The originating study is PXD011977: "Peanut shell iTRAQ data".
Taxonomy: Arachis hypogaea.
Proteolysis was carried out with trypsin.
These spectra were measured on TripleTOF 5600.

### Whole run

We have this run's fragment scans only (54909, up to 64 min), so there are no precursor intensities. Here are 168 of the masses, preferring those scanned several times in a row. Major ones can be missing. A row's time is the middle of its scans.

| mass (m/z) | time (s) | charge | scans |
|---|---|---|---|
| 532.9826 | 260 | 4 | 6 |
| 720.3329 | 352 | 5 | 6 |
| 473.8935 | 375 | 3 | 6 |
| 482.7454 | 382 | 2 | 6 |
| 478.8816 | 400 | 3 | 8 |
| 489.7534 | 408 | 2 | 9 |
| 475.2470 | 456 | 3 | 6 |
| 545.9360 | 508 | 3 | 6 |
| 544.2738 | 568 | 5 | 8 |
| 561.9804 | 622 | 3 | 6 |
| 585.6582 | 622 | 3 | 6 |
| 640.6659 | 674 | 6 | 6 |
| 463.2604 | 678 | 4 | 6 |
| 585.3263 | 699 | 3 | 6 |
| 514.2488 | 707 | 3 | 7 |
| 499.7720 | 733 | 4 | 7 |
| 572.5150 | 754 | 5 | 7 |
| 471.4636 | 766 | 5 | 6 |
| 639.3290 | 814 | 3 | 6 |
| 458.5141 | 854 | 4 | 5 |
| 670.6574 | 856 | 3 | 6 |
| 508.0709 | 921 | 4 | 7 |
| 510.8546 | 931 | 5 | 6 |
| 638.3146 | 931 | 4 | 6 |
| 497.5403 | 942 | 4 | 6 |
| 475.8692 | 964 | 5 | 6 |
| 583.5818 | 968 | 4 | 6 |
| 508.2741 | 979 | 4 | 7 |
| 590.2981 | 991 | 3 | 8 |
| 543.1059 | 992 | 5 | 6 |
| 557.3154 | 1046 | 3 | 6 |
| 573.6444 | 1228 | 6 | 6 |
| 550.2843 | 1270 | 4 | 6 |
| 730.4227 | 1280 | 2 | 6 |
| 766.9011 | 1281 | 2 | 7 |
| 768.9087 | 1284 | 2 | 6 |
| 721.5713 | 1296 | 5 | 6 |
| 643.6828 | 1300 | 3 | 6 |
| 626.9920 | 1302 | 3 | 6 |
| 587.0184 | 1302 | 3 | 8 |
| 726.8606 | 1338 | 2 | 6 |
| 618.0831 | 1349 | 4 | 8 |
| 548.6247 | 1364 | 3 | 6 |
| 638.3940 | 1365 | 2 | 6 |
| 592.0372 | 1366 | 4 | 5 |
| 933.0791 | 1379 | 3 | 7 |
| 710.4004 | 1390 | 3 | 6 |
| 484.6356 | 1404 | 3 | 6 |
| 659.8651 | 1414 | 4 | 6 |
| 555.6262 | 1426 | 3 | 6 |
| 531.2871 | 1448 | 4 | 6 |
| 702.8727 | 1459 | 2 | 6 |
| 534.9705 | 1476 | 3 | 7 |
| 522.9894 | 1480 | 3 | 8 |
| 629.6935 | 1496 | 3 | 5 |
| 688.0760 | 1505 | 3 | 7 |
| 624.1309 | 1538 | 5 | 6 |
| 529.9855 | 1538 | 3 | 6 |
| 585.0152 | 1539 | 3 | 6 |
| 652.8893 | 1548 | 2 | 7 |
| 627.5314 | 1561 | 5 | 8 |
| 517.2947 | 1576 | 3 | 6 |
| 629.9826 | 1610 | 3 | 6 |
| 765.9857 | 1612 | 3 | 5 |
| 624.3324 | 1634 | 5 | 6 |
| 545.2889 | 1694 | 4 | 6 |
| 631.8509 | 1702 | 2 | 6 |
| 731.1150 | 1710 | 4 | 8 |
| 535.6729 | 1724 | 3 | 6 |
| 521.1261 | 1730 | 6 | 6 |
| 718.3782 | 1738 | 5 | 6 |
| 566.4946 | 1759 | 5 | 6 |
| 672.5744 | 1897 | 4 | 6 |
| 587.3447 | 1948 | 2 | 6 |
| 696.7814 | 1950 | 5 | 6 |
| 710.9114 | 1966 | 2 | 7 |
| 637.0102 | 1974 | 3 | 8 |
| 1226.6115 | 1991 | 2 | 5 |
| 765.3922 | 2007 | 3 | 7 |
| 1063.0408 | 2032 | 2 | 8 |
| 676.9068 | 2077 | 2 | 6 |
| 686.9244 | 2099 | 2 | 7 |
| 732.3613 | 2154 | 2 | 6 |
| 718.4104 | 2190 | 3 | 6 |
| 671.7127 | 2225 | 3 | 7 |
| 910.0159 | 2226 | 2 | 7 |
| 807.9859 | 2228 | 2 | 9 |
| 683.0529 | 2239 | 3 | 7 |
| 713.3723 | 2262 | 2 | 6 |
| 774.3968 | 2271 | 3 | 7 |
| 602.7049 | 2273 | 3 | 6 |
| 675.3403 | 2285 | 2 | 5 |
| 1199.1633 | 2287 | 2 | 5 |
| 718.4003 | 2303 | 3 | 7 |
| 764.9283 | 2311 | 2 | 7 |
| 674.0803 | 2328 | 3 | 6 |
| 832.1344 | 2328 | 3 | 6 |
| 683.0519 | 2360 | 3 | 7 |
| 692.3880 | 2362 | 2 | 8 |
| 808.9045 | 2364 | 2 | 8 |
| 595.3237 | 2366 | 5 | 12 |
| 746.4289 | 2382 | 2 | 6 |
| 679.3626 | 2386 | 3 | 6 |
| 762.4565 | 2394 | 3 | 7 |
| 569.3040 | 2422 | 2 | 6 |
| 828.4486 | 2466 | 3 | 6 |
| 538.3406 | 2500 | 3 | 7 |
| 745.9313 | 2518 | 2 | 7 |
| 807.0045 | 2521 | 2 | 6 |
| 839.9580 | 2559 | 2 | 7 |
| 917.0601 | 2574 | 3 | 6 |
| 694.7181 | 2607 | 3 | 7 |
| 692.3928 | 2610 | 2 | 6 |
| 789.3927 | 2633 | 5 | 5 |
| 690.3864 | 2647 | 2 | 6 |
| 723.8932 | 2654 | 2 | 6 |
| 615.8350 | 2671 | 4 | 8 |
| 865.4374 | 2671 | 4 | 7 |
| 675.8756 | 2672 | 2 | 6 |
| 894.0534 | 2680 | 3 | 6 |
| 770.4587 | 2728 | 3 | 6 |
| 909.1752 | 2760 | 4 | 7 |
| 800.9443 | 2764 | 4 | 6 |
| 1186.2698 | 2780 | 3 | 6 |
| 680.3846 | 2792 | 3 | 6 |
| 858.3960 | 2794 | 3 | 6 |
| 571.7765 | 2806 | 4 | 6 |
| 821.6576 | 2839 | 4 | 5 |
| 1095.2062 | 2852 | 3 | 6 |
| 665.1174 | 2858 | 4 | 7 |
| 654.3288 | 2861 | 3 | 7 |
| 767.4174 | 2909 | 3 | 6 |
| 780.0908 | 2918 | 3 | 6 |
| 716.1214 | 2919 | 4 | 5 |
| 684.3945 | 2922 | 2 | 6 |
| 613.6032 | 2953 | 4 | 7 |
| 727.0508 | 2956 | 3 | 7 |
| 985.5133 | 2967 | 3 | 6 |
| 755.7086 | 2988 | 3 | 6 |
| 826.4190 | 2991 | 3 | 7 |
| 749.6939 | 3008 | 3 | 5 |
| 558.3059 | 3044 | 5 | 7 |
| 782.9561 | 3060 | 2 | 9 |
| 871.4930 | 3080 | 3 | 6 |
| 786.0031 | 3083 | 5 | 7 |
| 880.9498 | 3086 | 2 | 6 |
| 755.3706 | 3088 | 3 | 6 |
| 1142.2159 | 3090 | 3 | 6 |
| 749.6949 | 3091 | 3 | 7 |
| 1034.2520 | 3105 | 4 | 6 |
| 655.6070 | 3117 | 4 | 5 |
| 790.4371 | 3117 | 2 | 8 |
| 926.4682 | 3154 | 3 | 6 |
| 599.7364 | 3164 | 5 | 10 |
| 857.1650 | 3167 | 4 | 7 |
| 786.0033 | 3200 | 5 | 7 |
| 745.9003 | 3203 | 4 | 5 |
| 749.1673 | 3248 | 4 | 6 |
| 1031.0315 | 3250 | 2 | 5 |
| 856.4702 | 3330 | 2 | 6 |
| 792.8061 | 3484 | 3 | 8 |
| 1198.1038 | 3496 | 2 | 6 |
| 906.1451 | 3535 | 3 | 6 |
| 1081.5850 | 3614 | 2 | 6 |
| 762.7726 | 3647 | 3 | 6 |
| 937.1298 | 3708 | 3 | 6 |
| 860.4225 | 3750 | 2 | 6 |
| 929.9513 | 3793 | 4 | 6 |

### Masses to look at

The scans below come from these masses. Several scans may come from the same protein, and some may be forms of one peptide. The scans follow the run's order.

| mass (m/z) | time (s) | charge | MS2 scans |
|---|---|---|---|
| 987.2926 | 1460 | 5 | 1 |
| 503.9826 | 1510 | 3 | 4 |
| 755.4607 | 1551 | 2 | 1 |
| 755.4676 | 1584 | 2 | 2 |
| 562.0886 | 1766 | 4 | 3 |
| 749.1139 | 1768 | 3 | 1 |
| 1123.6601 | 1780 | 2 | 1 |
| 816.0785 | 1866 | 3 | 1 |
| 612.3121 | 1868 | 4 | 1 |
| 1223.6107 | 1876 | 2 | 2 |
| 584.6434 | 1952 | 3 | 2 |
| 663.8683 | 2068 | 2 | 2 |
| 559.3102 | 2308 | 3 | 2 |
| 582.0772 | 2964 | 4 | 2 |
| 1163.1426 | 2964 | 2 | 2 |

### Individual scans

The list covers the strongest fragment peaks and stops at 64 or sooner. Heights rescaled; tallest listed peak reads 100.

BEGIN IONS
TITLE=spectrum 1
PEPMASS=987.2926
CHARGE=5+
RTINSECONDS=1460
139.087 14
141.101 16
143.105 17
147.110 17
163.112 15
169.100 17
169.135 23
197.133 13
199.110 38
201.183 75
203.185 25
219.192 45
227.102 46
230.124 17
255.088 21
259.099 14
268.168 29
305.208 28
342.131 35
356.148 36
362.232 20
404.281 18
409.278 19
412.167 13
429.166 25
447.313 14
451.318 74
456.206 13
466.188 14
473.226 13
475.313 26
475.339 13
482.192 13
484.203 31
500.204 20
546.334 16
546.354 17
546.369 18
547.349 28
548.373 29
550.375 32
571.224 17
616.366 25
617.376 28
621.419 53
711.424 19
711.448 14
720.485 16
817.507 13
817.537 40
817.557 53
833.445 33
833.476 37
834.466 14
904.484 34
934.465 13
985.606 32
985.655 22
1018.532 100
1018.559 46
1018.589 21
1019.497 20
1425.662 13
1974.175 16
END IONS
Annotation: 362.232: b1+; 409.278: y5++; 451.318: y1+; 475.313: b2+; 484.203: int(PEEQ); 546.354: b3+; 621.419: y3+; 720.485: y4+; 817.537: y5+; 833.476: b6+; 1018.559: b8+
Best candidate: (itraq8)-GLAATDANPEEQPEDSAAVEATEQEK(itraq8)EDNVEAPAPVAVK(itraq8) (confidence 60%)
From: Proton pump-interactor (Ahy_A08g040268, A0A445BYS0), if the peptide is right

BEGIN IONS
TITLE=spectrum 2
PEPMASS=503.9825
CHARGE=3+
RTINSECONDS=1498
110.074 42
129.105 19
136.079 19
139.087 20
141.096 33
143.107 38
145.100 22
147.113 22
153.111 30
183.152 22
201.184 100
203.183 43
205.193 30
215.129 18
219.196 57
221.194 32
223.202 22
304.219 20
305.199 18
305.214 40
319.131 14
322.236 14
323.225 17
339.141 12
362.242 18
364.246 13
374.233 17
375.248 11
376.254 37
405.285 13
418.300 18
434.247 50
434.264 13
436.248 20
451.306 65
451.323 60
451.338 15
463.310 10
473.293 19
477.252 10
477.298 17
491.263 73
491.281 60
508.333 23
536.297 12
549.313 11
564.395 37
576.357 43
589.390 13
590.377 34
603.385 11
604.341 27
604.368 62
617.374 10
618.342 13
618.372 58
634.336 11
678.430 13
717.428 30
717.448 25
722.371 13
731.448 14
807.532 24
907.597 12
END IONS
Annotation: 376.254: b1+; 451.323: y1+; 477.298: a2+; 564.395: y2+; 590.377: a3+; 618.372: b3+; 731.448: b4+
Best candidate: (itraq8)-AELISQIK(itraq8) (confidence 85%)
From: Proton pump-interactor (Ahy_A08g040268, A0A445BYS0)

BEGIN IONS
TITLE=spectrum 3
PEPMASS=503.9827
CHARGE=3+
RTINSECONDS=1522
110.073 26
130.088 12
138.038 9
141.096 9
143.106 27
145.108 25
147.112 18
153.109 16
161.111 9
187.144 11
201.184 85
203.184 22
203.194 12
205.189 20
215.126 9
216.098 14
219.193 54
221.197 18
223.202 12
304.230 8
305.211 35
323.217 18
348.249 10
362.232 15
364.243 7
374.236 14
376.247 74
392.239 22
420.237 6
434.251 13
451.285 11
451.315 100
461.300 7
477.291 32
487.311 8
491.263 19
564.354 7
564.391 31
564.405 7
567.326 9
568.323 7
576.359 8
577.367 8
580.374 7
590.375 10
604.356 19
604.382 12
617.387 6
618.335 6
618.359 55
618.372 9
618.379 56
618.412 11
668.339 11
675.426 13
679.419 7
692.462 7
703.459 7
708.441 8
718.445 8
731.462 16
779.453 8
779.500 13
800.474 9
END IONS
Same precursor as scan 2 and at about the same time. Recurring here: that scan's b1+, b3+, b4+, y1+ and y2+.
Annotation: 305.211: tag ion; 348.249: a1+; 376.247: b1+; 451.315: y1+; 477.291: a2+; 564.405: y2+; 590.375: a3+; 618.379: b3+; 675.426: y3-NH3+; 692.462: y3+; 731.462: b4+; 779.500: y4+; 800.474: b5-H2O+
Best candidate: (itraq8)-AELISQIK(itraq8) (confidence 95%)
From: Proton pump-interactor (Ahy_A08g040268, A0A445BYS0)

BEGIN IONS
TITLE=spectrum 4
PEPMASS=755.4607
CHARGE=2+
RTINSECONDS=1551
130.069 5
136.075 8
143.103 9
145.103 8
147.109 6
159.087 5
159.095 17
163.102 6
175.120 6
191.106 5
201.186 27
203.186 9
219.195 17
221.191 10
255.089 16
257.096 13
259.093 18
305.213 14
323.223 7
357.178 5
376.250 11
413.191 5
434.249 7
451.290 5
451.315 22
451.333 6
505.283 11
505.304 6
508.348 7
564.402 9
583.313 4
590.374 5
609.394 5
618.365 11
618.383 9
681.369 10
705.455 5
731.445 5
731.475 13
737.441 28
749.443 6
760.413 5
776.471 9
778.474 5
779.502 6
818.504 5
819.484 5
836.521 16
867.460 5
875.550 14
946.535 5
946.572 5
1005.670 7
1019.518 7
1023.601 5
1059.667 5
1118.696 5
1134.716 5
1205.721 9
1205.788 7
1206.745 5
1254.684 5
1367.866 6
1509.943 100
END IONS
The same neutral mass as scan 2, at another charge. Recurring here: that scan's b1+, b3+, y1+ and y2+.
Annotation: 376.250: b1+; 451.315: y1+; 505.283: b2+; 564.402: y2+; 590.374: a3+; 618.383: b3+; 731.475: b4+; 779.502: y4+; 818.504: b5+; 875.550: y5-NH3+; 946.535: b6+; 1005.670: y6+; 1134.716: y7+
Best candidate: (itraq8)-AELISQIK(itraq8) (confidence 85%)
From: Proton pump-interactor (Ahy_A08g040268, A0A445BYS0)

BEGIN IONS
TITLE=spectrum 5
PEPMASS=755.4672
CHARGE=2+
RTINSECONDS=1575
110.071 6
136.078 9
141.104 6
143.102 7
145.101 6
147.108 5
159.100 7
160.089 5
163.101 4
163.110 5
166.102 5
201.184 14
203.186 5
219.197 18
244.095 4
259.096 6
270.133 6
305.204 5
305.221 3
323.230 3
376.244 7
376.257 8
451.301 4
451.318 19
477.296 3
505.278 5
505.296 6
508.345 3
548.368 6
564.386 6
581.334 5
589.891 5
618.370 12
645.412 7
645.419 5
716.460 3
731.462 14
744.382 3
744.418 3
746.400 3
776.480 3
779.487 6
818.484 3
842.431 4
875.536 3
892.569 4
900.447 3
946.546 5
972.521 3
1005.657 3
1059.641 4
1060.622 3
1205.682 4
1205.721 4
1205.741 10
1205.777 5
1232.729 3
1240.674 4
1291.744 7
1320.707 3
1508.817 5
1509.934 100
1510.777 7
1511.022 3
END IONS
The same neutral mass as scan 2, at another charge. The peaks in common include that scan's b1+, b3+, b4+ and y1+.
Annotation: 376.244: b1+; 451.318: y1+; 477.296: a2+; 505.296: b2+; 618.370: b3+; 731.462: b4+; 779.487: y4+; 818.484: b5+; 875.536: y5-NH3+; 892.569: y5+; 946.546: b6+; 1005.657: y6+; 1059.641: b7+; 1509.934: precursor+
Best candidate: (itraq8)-AELISQIK(itraq8) (confidence 95%)
From: Proton pump-interactor (Ahy_A08g040268, A0A445BYS0)

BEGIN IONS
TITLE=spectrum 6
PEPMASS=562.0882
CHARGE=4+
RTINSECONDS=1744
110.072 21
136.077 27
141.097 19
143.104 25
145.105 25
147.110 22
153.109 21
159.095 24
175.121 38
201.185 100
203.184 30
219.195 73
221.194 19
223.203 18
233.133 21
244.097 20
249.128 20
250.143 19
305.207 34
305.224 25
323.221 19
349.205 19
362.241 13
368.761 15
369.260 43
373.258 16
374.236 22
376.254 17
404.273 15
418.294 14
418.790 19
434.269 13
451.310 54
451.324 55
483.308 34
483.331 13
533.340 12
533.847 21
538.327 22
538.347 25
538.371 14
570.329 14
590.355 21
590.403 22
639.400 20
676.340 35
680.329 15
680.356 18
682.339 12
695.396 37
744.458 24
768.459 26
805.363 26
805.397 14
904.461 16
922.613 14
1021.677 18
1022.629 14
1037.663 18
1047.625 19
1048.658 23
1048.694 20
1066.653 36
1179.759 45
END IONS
Annotation: 369.260: b1++; 418.790: b2++; 451.324: y1+; 483.308: b3++; 533.847: b4++; 538.347: y2+; 590.355: y8++; 639.400: y3+; 768.459: b8++; 1048.658: b4-H2O+; 1066.653: b4+; 1179.759: b5+
Best candidate: (itraq8)-K(itraq8)VETLLQDATSK(itraq8) (confidence 99%)
From: Succinate-semialdehyde dehydrogenase (Ahy_A07g035935, A0A445CEU3)

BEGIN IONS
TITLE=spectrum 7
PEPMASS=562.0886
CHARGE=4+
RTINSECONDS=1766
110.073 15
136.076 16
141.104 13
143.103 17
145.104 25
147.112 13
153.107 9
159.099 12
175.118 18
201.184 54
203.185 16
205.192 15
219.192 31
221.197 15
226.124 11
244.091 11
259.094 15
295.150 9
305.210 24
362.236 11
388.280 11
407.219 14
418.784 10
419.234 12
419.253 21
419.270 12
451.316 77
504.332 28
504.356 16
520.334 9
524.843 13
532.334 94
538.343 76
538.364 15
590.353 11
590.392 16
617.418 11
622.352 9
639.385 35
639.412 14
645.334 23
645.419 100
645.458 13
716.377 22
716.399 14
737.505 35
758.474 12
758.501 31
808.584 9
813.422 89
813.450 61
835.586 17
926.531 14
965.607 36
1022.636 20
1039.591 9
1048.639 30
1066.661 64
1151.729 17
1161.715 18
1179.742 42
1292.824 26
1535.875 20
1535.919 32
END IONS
The same precursor as scan 6 and at about the same time. The peaks in common include scan 6's b2++, b4+, b5+, y1+, y2+, y3+ and y8++.
Annotation: 305.210: tag ion; 418.784: b2++; 451.316: y1+; 520.334: y2-H2O+; 538.343: y2+; 590.353: y8++; 639.385: y3+; 737.505: b1+; 808.584: a2+; 965.607: b3+; 1048.639: b4-H2O+; 1066.661: b4+; 1161.715: b5-H2O+; 1179.742: b5+; 1292.824: b6+; 1535.919: b8+
Best candidate: (itraq8)-K(itraq8)VETLLQDATSK(itraq8) (confidence 99%)
From: Succinate-semialdehyde dehydrogenase (Ahy_A07g035935, A0A445CEU3)
Likely also present: (itraq8)-GGLIILPAGIYHR (3+), giving 175.118: y1+; 419.253: b2+; 532.334: b3+; 645.419: b4+; 716.377: y6+; 758.501: b5+; 1039.591: y9+

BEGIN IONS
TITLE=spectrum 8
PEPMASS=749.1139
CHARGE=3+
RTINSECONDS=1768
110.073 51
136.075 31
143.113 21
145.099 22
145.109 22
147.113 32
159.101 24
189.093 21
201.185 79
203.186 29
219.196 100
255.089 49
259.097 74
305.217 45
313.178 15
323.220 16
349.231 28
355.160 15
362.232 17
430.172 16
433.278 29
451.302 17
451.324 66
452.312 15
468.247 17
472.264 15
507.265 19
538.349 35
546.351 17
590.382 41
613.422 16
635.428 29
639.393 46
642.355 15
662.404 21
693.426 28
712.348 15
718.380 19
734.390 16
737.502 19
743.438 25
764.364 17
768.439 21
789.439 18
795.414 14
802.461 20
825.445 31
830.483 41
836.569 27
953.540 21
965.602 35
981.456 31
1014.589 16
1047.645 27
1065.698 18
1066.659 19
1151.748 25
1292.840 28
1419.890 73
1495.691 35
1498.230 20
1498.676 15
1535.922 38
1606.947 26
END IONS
Same neutral mass as scan 6, in a different charge state and at about the same time. Shared peaks include that scan's b4+, y1+, y2+ and y3+.
Annotation: 451.324: y1+; 538.349: y2+; 590.382: b5++; 639.393: y3+; 737.502: b1+; 743.438: precursor-NH3+++; 836.569: b2+; 1066.659: b4+; 1292.840: b6+; 1535.922: b8+; 1606.947: b9+
Best candidate: (itraq8)-K(itraq8)VETLLQDATSK(itraq8) (confidence 99%)
From: Succinate-semialdehyde dehydrogenase (Ahy_A07g035935, A0A445CEU3)

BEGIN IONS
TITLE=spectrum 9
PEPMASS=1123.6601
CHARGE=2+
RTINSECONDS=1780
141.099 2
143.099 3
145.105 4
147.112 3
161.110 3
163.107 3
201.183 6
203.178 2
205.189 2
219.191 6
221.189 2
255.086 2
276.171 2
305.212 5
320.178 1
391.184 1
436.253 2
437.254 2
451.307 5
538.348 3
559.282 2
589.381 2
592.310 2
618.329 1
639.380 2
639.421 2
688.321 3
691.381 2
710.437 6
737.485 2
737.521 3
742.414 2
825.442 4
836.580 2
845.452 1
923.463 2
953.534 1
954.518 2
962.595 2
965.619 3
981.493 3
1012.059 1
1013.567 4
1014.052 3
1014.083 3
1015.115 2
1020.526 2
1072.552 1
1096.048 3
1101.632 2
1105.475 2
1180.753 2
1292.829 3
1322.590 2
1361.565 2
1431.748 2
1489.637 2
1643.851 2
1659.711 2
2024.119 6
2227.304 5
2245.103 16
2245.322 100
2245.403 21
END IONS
Annotation: 305.212: tag ion; 538.348: y2+; 710.437: y4+; 737.521: b1+; 836.580: b2+; 954.518: y6+; 965.619: b3+; 1292.829: b6+
Best candidate: (itraq8)-K(itraq8)VETLLQ(deam)DATSK(itraq8) (confidence 25%); (itraq8)-K(itraq8)VETLLQDATSK(itraq8) selected as M+1 (confidence 20%)
From: Succinate-semialdehyde dehydrogenase (Ahy_A07g035935, A0A445CEU3), if the peptide is right

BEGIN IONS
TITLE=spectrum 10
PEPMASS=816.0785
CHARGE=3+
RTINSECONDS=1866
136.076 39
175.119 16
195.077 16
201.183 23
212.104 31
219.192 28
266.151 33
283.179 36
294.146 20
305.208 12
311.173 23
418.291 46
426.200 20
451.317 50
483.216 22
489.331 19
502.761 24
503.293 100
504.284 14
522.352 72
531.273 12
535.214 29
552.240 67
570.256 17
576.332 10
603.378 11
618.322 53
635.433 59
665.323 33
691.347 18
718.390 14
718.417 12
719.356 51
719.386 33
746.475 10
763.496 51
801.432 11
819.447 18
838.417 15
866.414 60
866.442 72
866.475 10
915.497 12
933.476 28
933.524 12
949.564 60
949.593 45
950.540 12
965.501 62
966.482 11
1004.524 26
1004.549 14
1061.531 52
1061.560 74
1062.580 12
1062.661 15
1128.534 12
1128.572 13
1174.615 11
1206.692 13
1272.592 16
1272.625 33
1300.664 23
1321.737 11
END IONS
Annotation: 136.076: immonium Y; 175.119: y1+; 418.291: b1+; 489.331: b2+; 503.293: y4+; 603.378: b3+; 618.322: y5+; 718.417: b4+; 719.356: y6+; 801.432: b5-H2O+; 819.447: b5+; 866.442: y7+; 915.497: b6-H2O+; 965.501: y8+; 1004.524: b7+; 1061.560: b8+; 1128.572: y9+; 1174.615: b9+; 1272.625: y11+; 1300.664: b11-H2O+
Best candidate: (itraq8)-IANDTNAGLGSYVFTN(deam)SIQR (confidence 90%); (itraq8)-IANDTNAGLGSYVFTNSIQ(deam)R (confidence 5%)
From: Succinate-semialdehyde dehydrogenase (Ahy_A07g035935, A0A445CEU3)

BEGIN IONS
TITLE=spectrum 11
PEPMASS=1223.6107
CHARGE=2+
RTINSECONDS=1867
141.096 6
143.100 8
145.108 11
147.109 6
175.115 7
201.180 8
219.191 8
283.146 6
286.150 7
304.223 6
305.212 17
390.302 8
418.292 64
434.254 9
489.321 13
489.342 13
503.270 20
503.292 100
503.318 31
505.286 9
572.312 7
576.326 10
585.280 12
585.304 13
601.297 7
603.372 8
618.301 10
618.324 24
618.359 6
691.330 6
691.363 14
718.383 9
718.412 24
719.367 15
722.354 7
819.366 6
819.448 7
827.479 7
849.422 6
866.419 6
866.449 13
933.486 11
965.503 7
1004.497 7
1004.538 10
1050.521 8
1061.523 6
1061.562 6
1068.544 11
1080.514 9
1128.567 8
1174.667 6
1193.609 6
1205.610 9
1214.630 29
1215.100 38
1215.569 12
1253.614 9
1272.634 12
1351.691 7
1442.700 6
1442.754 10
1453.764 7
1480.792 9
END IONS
The same neutral mass as scan 10, in a different charge state and at about the same time. Shared peaks include that scan's b8+, y4+, y5+, y6+, y7+, y8+, y9+ and y11+.
Annotation: 286.150: y2-NH3+; 305.212: tag ion; 390.302: a1+; 418.292: b1+; 489.342: b2+; 503.292: y4+; 601.297: y5-NH3+; 603.372: b3+; 618.324: y5+; 718.412: b4+; 719.367: y6+; 819.448: b5+; 849.422: y7-NH3+; 866.449: y7+; 933.486: b6+; 965.503: y8+; 1004.538: b7+; 1061.562: b8+; 1128.567: y9+; 1214.630: precursor-H2O++; 1215.100: precursor-NH3++; 1272.634: y11+; 1442.754: y13+
Best candidate: (itraq8)-IANDTNAGLGSYVFTN(deam)SIQR (confidence 98%)
From: Succinate-semialdehyde dehydrogenase (Ahy_A07g035935, A0A445CEU3)

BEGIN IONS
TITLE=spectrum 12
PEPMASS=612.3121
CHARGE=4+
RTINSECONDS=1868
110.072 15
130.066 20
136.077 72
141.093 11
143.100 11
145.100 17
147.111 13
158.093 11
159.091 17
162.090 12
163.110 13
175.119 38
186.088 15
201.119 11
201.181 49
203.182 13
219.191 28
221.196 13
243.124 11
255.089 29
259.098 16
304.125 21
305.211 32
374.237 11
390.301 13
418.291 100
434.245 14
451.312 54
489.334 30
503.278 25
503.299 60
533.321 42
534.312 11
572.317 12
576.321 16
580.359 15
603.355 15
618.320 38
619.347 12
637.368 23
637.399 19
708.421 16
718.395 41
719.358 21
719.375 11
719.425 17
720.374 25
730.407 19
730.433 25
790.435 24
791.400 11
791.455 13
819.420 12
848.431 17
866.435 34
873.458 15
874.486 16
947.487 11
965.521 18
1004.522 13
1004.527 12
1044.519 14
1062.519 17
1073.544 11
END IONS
Same neutral mass as scan 10, at another charge and at about the same time. Recurring here: scan 10's b1+, b2+, b7+, y1+, y4+, y5+, y7+ and y8+.
Annotation: 136.077: immonium Y; 158.093: y1-NH3+; 175.119: y1+; 305.211: tag ion; 390.301: a1+; 418.291: b1+; 489.334: b2+; 503.299: y4+; 618.320: y5+; 718.395: b4+; 719.375: y6+; 848.431: y7-H2O+; 866.435: y7+; 947.487: y8-H2O+; 965.521: y8+; 1004.527: b7+; 1044.519: b8-NH3+
Best candidate: (itraq8)-IANDTNAGLGSYVFTN(deam)SIQR (confidence 95%)
From: Succinate-semialdehyde dehydrogenase (Ahy_A07g035935, A0A445CEU3)

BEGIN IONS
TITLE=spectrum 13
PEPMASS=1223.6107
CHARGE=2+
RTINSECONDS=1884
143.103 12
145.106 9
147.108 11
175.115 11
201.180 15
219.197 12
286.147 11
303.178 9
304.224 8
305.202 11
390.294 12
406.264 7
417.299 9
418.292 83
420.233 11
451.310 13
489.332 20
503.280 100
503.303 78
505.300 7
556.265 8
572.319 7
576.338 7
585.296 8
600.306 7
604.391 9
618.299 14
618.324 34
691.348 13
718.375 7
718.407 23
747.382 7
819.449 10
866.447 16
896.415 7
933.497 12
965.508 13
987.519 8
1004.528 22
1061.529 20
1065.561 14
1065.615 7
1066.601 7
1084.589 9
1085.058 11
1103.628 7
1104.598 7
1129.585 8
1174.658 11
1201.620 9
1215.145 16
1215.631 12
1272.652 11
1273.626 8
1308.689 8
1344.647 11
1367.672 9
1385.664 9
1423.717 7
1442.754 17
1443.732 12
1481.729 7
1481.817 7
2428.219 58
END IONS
Same precursor as scan 11 and at about the same time. The peaks in common include scan 11's b5+, b6+, b7+, y4+, y5+, y7+, y8+ and y13+.
Annotation: 286.147: y2-NH3+; 303.178: y2+; 418.292: b1+; 489.332: b2+; 503.303: y4+; 600.306: y5-H2O+; 618.324: y5+; 718.407: b4+; 819.449: b5+; 866.447: y7+; 933.497: b6+; 965.508: y8+; 987.519: b7-NH3+; 1004.528: b7+; 1174.658: b9+; 1367.672: y12-H2O+; 1442.754: y13+; 1481.729: b12+
Best candidate: (itraq8)-IANDTNAGLGSYVFTN(deam)SIQR (confidence 99%)
From: Succinate-semialdehyde dehydrogenase (Ahy_A07g035935, A0A445CEU3)

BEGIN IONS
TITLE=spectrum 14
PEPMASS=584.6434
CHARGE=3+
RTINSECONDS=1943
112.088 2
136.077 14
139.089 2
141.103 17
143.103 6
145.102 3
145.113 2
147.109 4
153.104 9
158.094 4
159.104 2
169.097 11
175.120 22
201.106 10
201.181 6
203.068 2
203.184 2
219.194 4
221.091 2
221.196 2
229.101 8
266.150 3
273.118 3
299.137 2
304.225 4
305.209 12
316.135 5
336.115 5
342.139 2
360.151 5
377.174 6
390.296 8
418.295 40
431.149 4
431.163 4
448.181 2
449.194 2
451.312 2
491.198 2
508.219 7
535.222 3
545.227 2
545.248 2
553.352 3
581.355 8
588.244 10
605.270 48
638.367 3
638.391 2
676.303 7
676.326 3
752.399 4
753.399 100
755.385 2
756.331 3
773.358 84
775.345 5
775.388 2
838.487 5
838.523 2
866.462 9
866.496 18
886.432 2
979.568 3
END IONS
Annotation: 136.077: immonium Y; 141.103: int(PA-CO); 158.094: y1-NH3+; 169.097: int(PA); 175.120: y1+; 201.106: int(PM-CO); 221.091: int(YG); 229.101: int(PM); 266.150: int(PAP); 273.118: y2-NH3+; 305.209: tag ion; 336.115: int(YGD); 360.151: y3-NH3+; 377.174: y3+; 390.296: a1+; 418.295: b1+; 491.198: y4-NH3+; 508.219: y4+; 553.352: a2+; 581.355: b2+; 588.244: y5-NH3+; 605.270: y5+; 638.391: b3+; 676.303: y6+; 753.399: b4+; 756.331: y7-NH3+; 773.358: y7+; 866.496: b5+; 886.432: y8+; 979.568: b6+
Best candidate: (itraq8)-IYGDIIPAPMSDR (confidence 99%)
From: Succinate-semialdehyde dehydrogenase (Ahy_A07g035935, A0A445CEU3)

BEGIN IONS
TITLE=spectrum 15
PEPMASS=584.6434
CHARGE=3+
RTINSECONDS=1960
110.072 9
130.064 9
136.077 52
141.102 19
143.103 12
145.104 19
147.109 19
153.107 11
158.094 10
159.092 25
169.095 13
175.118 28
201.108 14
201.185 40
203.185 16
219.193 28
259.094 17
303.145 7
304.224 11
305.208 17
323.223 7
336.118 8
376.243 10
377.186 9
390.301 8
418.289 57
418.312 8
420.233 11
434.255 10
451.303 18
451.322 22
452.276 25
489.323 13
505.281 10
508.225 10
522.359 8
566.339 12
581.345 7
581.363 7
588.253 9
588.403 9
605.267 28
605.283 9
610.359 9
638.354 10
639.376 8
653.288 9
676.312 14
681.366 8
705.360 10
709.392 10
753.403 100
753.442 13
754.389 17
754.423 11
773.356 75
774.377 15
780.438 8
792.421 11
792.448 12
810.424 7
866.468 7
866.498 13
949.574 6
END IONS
Same precursor as scan 14 and at about the same time. Recurring here: scan 14's b2+, b4+, b5+, y1+, y4+, y5+, y6+ and y7+.
Annotation: 136.077: immonium Y; 158.094: y1-NH3+; 175.118: y1+; 303.145: y5++; 336.118: int(YGD); 390.301: a1+; 418.289: b1+; 508.225: y4+; 581.363: b2+; 588.253: y5-NH3+; 605.267: y5+; 676.312: y6+; 753.403: b4+; 773.356: y7+; 866.498: b5+
Best candidate: (itraq8)-IYGDIIPAPMSDR (confidence 99%)
From: Succinate-semialdehyde dehydrogenase (Ahy_A07g035935, A0A445CEU3)

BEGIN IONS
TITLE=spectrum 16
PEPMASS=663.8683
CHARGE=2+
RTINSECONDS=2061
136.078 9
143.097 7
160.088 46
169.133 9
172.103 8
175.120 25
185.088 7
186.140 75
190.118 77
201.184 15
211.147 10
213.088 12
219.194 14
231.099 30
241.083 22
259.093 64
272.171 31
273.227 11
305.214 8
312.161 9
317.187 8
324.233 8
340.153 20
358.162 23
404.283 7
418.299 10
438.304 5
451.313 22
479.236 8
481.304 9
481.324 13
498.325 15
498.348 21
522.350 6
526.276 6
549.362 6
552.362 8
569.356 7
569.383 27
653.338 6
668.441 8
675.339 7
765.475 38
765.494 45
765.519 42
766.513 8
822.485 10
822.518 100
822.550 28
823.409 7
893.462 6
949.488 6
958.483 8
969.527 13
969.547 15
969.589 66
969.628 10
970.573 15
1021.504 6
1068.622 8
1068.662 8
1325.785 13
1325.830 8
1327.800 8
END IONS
Annotation: 175.120: y1+; 231.099: a2+; 241.083: b2-H2O+; 259.093: b2+; 340.153: b3-H2O+; 358.162: b3+; 481.304: y4-NH3+; 498.348: y4+; 569.383: y5+; 668.441: y6+; 765.494: y7+; 822.518: y8+; 969.589: y9+; 1068.662: y10+
Best candidate: EEVFGPVAPLLR (confidence 99%)
From: Succinate-semialdehyde dehydrogenase (Ahy_A07g035935, A0A445CEU3)

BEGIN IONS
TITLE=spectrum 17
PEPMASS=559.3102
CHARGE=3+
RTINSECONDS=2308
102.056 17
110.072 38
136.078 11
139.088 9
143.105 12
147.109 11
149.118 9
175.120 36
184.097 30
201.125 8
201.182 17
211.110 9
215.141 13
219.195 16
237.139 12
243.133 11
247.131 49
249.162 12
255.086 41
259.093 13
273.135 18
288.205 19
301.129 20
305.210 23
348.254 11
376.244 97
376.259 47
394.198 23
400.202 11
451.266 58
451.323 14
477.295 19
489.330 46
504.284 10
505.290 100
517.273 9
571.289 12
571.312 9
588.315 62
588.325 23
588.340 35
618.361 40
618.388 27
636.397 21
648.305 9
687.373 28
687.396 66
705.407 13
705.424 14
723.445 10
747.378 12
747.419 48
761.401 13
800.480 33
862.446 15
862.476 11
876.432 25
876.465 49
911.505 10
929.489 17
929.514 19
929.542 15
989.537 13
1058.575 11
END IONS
Annotation: 102.056: immonium E; 110.072: immonium H; 136.078: immonium Y; 175.120: y1+; 215.141: int(EL-CO); 243.133: int(EL); 259.093: int(EE); 273.135: int(HY-CO); 288.205: y2+; 301.129: int(HY); 348.254: a1+; 376.244: b1+; 451.266: y3+; 477.295: a2+; 505.290: b2+; 571.289: y4-NH3+; 588.325: y4+; 618.388: b3+; 687.396: y5+; 747.419: b4+; 800.480: y6+; 876.465: b5+; 911.505: y7-H2O+; 929.514: y7+; 989.537: b6+; 1058.575: y8+
Best candidate: (itraq8)-AELEEIVHYLR (confidence 99%)
From: C2H2-type domain-containing protein (Ahy_A07g033220, A0A445C8I5)

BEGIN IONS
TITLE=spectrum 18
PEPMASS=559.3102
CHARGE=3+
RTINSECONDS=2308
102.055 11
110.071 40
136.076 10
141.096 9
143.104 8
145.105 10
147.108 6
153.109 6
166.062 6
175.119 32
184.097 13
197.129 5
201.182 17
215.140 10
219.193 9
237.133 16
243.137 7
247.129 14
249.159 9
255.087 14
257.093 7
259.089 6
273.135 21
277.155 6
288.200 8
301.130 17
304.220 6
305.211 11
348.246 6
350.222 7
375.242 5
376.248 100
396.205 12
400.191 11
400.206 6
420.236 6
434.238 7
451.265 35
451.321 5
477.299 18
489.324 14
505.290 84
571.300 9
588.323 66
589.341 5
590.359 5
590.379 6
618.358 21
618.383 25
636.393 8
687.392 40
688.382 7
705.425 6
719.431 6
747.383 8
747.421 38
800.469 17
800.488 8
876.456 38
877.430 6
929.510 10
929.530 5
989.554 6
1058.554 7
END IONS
The same precursor as scan 17 and at about the same time. The peaks in common include that scan's y1+, y2+, y3+, y4+, y5+, y6+, y7+ and y8+.
Annotation: 102.055: immonium E; 110.071: immonium H; 136.076: immonium Y; 175.119: y1+; 237.133: int(VH); 249.159: int(YL-CO); 273.135: int(HY-CO); 277.155: int(YL); 288.200: y2+; 301.130: int(HY); 305.211: tag ion; 376.248: b1+; 434.238: y3-NH3+; 451.265: y3+; 477.299: a2+; 505.290: b2+; 571.300: y4-NH3+; 588.323: y4+; 590.379: a3+; 618.383: b3+; 687.392: y5+; 747.421: b4+; 800.469: y6+; 876.456: b5+; 929.530: y7+; 989.554: b6+; 1058.554: y8+
Best candidate: (itraq8)-AELEEIVHYLR (confidence 99%)
From: C2H2-type domain-containing protein (Ahy_A07g033220, A0A445C8I5)

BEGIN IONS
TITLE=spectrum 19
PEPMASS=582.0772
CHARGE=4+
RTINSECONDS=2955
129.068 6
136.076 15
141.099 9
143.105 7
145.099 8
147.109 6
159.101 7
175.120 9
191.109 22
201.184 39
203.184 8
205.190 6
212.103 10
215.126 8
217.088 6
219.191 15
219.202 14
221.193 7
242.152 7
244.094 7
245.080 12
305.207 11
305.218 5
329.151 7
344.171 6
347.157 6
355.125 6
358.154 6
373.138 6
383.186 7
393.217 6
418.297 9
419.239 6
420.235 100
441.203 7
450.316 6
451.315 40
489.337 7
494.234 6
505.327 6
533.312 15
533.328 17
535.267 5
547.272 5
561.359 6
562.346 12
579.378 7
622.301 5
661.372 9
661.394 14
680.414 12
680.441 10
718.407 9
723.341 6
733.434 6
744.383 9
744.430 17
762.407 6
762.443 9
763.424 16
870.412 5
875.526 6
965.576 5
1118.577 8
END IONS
Annotation: 305.207: tag ion; 420.235: b1+; 451.315: y1+; 505.327: a2+; 533.328: b2+; 561.359: y2-H2O+; 562.346: y2-NH3+; 579.378: y2+; 661.372: b3+; 680.414: y3+; 744.430: b4-H2O+; 762.443: b4+; 875.526: b5+; 965.576: y6+; 1118.577: b7+
Best candidate: (itraq8)-DIQTLQDELTAITQK(itraq8) (confidence 99%)
From: a variant or close relative of Proton pump-interactor (Ahy_A08g040268, A0A445BYS0)

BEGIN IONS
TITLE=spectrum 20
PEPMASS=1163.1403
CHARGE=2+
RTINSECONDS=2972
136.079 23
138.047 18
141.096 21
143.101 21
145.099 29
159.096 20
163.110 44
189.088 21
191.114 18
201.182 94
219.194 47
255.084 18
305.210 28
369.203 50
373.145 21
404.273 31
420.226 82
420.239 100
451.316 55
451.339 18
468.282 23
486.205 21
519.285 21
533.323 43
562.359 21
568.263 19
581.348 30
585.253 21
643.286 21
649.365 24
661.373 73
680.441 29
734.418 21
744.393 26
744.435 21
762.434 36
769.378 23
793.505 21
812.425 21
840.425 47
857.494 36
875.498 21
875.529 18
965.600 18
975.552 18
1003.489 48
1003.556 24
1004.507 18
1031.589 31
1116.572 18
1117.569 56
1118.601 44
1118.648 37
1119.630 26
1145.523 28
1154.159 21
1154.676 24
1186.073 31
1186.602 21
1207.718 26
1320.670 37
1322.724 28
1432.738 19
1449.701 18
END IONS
Same neutral mass as scan 19, at another charge and at about the same time. Shared peaks include that scan's b1+, b2+, b3+, b4+, b5+, b7+ and y1+.
Annotation: 305.210: tag ion; 420.239: b1+; 451.316: y1+; 533.323: b2+; 562.359: y2-NH3+; 661.373: b3+; 762.434: b4+; 793.505: y4+; 857.494: b5-H2O+; 875.529: b5+; 965.600: y6+; 1003.556: b6+; 1118.601: b7+; 1154.159: precursor-H2O++; 1207.718: y8+; 1322.724: y9+
Best candidate: (itraq8)-DIQTLQDELTAITQK(itraq8) (confidence 99%)
From: a variant or close relative of Proton pump-interactor (Ahy_A08g040268, A0A445BYS0)

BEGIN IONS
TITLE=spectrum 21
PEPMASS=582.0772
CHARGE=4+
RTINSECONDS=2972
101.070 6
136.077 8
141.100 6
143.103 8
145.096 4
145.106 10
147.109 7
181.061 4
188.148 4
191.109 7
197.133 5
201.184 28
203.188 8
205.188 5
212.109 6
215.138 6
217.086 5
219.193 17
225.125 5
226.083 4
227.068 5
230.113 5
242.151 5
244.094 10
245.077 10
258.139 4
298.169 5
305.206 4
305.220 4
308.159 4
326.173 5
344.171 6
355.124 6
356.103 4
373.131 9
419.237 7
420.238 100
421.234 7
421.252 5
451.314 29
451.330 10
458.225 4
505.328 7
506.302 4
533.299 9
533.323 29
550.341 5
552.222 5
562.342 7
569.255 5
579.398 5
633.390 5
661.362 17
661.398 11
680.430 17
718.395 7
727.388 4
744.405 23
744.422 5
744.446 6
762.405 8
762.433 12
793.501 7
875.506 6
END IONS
Same precursor as scan 19 and at about the same time. The peaks in common include that scan's b1+, b2+, b4+, b5+, y1+ and y3+.
Annotation: 101.070: immonium Q; 355.124: int(QDE-H2O); 373.131: int(QDE); 420.238: b1+; 451.314: y1+; 458.225: int(TLQD); 505.328: a2+; 533.323: b2+; 562.342: y2-NH3+; 633.390: a3+; 680.430: y3+; 744.422: b4-H2O+; 762.433: b4+; 793.501: y4+; 875.506: b5+
Best candidate: (itraq8)-DIQTLQDELTAITQK(itraq8) (confidence 99%)
From: a variant or close relative of Proton pump-interactor (Ahy_A08g040268, A0A445BYS0)

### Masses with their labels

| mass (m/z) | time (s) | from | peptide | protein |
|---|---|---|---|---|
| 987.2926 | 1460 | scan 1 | (itraq8)-GLAATDANPEEQPEDSAAVEATEQEK(itraq8)EDNVEAPAPVAVK(itraq8) (uncertain) | Proton pump-interactor (A0A445BYS0), if the peptide is right |
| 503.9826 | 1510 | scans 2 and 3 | (itraq8)-AELISQIK(itraq8) | Proton pump-interactor (A0A445BYS0) |
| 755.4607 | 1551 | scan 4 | (itraq8)-AELISQIK(itraq8) | Proton pump-interactor (A0A445BYS0) |
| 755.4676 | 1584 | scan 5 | (itraq8)-AELISQIK(itraq8) | Proton pump-interactor (A0A445BYS0) |
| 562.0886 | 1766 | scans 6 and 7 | (itraq8)-K(itraq8)VETLLQDATSK(itraq8) | Succinate-semialdehyde dehydrogenase (A0A445CEU3) |
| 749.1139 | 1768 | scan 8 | (itraq8)-K(itraq8)VETLLQDATSK(itraq8) | Succinate-semialdehyde dehydrogenase (A0A445CEU3) |
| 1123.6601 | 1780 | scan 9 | (itraq8)-K(itraq8)VETLLQ(deam)DATSK(itraq8) (only a guess) | Succinate-semialdehyde dehydrogenase (A0A445CEU3), if the peptide is right |
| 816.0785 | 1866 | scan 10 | (itraq8)-IANDTNAGLGSYVFTN(deam)SIQR (site uncertain) | Succinate-semialdehyde dehydrogenase (A0A445CEU3) |
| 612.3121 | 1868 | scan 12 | (itraq8)-IANDTNAGLGSYVFTN(deam)SIQR | Succinate-semialdehyde dehydrogenase (A0A445CEU3) |
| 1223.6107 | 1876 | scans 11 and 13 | (itraq8)-IANDTNAGLGSYVFTN(deam)SIQR | Succinate-semialdehyde dehydrogenase (A0A445CEU3) |
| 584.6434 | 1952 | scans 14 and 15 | (itraq8)-IYGDIIPAPMSDR | Succinate-semialdehyde dehydrogenase (A0A445CEU3) |
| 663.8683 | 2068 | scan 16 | EEVFGPVAPLLR | Succinate-semialdehyde dehydrogenase (A0A445CEU3) |
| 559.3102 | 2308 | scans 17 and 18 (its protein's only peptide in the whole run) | (itraq8)-AELEEIVHYLR | C2H2-type domain-containing protein (A0A445C8I5) (rests on one peptide) |
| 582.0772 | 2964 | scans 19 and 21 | (itraq8)-DIQTLQDELTAITQK(itraq8) | a variant or close relative of Proton pump-interactor (A0A445BYS0) |
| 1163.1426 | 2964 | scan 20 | (itraq8)-DIQTLQDELTAITQK(itraq8) | a variant or close relative of Proton pump-interactor (A0A445BYS0) |

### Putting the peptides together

- Scans 2, 3, 4, 5, 19, 20 and 21: 2 peptides of Proton pump-interactor (Ahy_A08g040268, A0A445BYS0) or of its close relatives. Scan 1 may belong here too.
- Scans 6, 7, 8, 10, 11, 12, 13, 14, 15 and 16: 4 peptides of Succinate-semialdehyde dehydrogenase (Ahy_A07g035935, A0A445CEU3). These scans cover residues 179-191, 392-403, 438-449 and 459-478 of its 539 residues. Scan 9 may belong here too.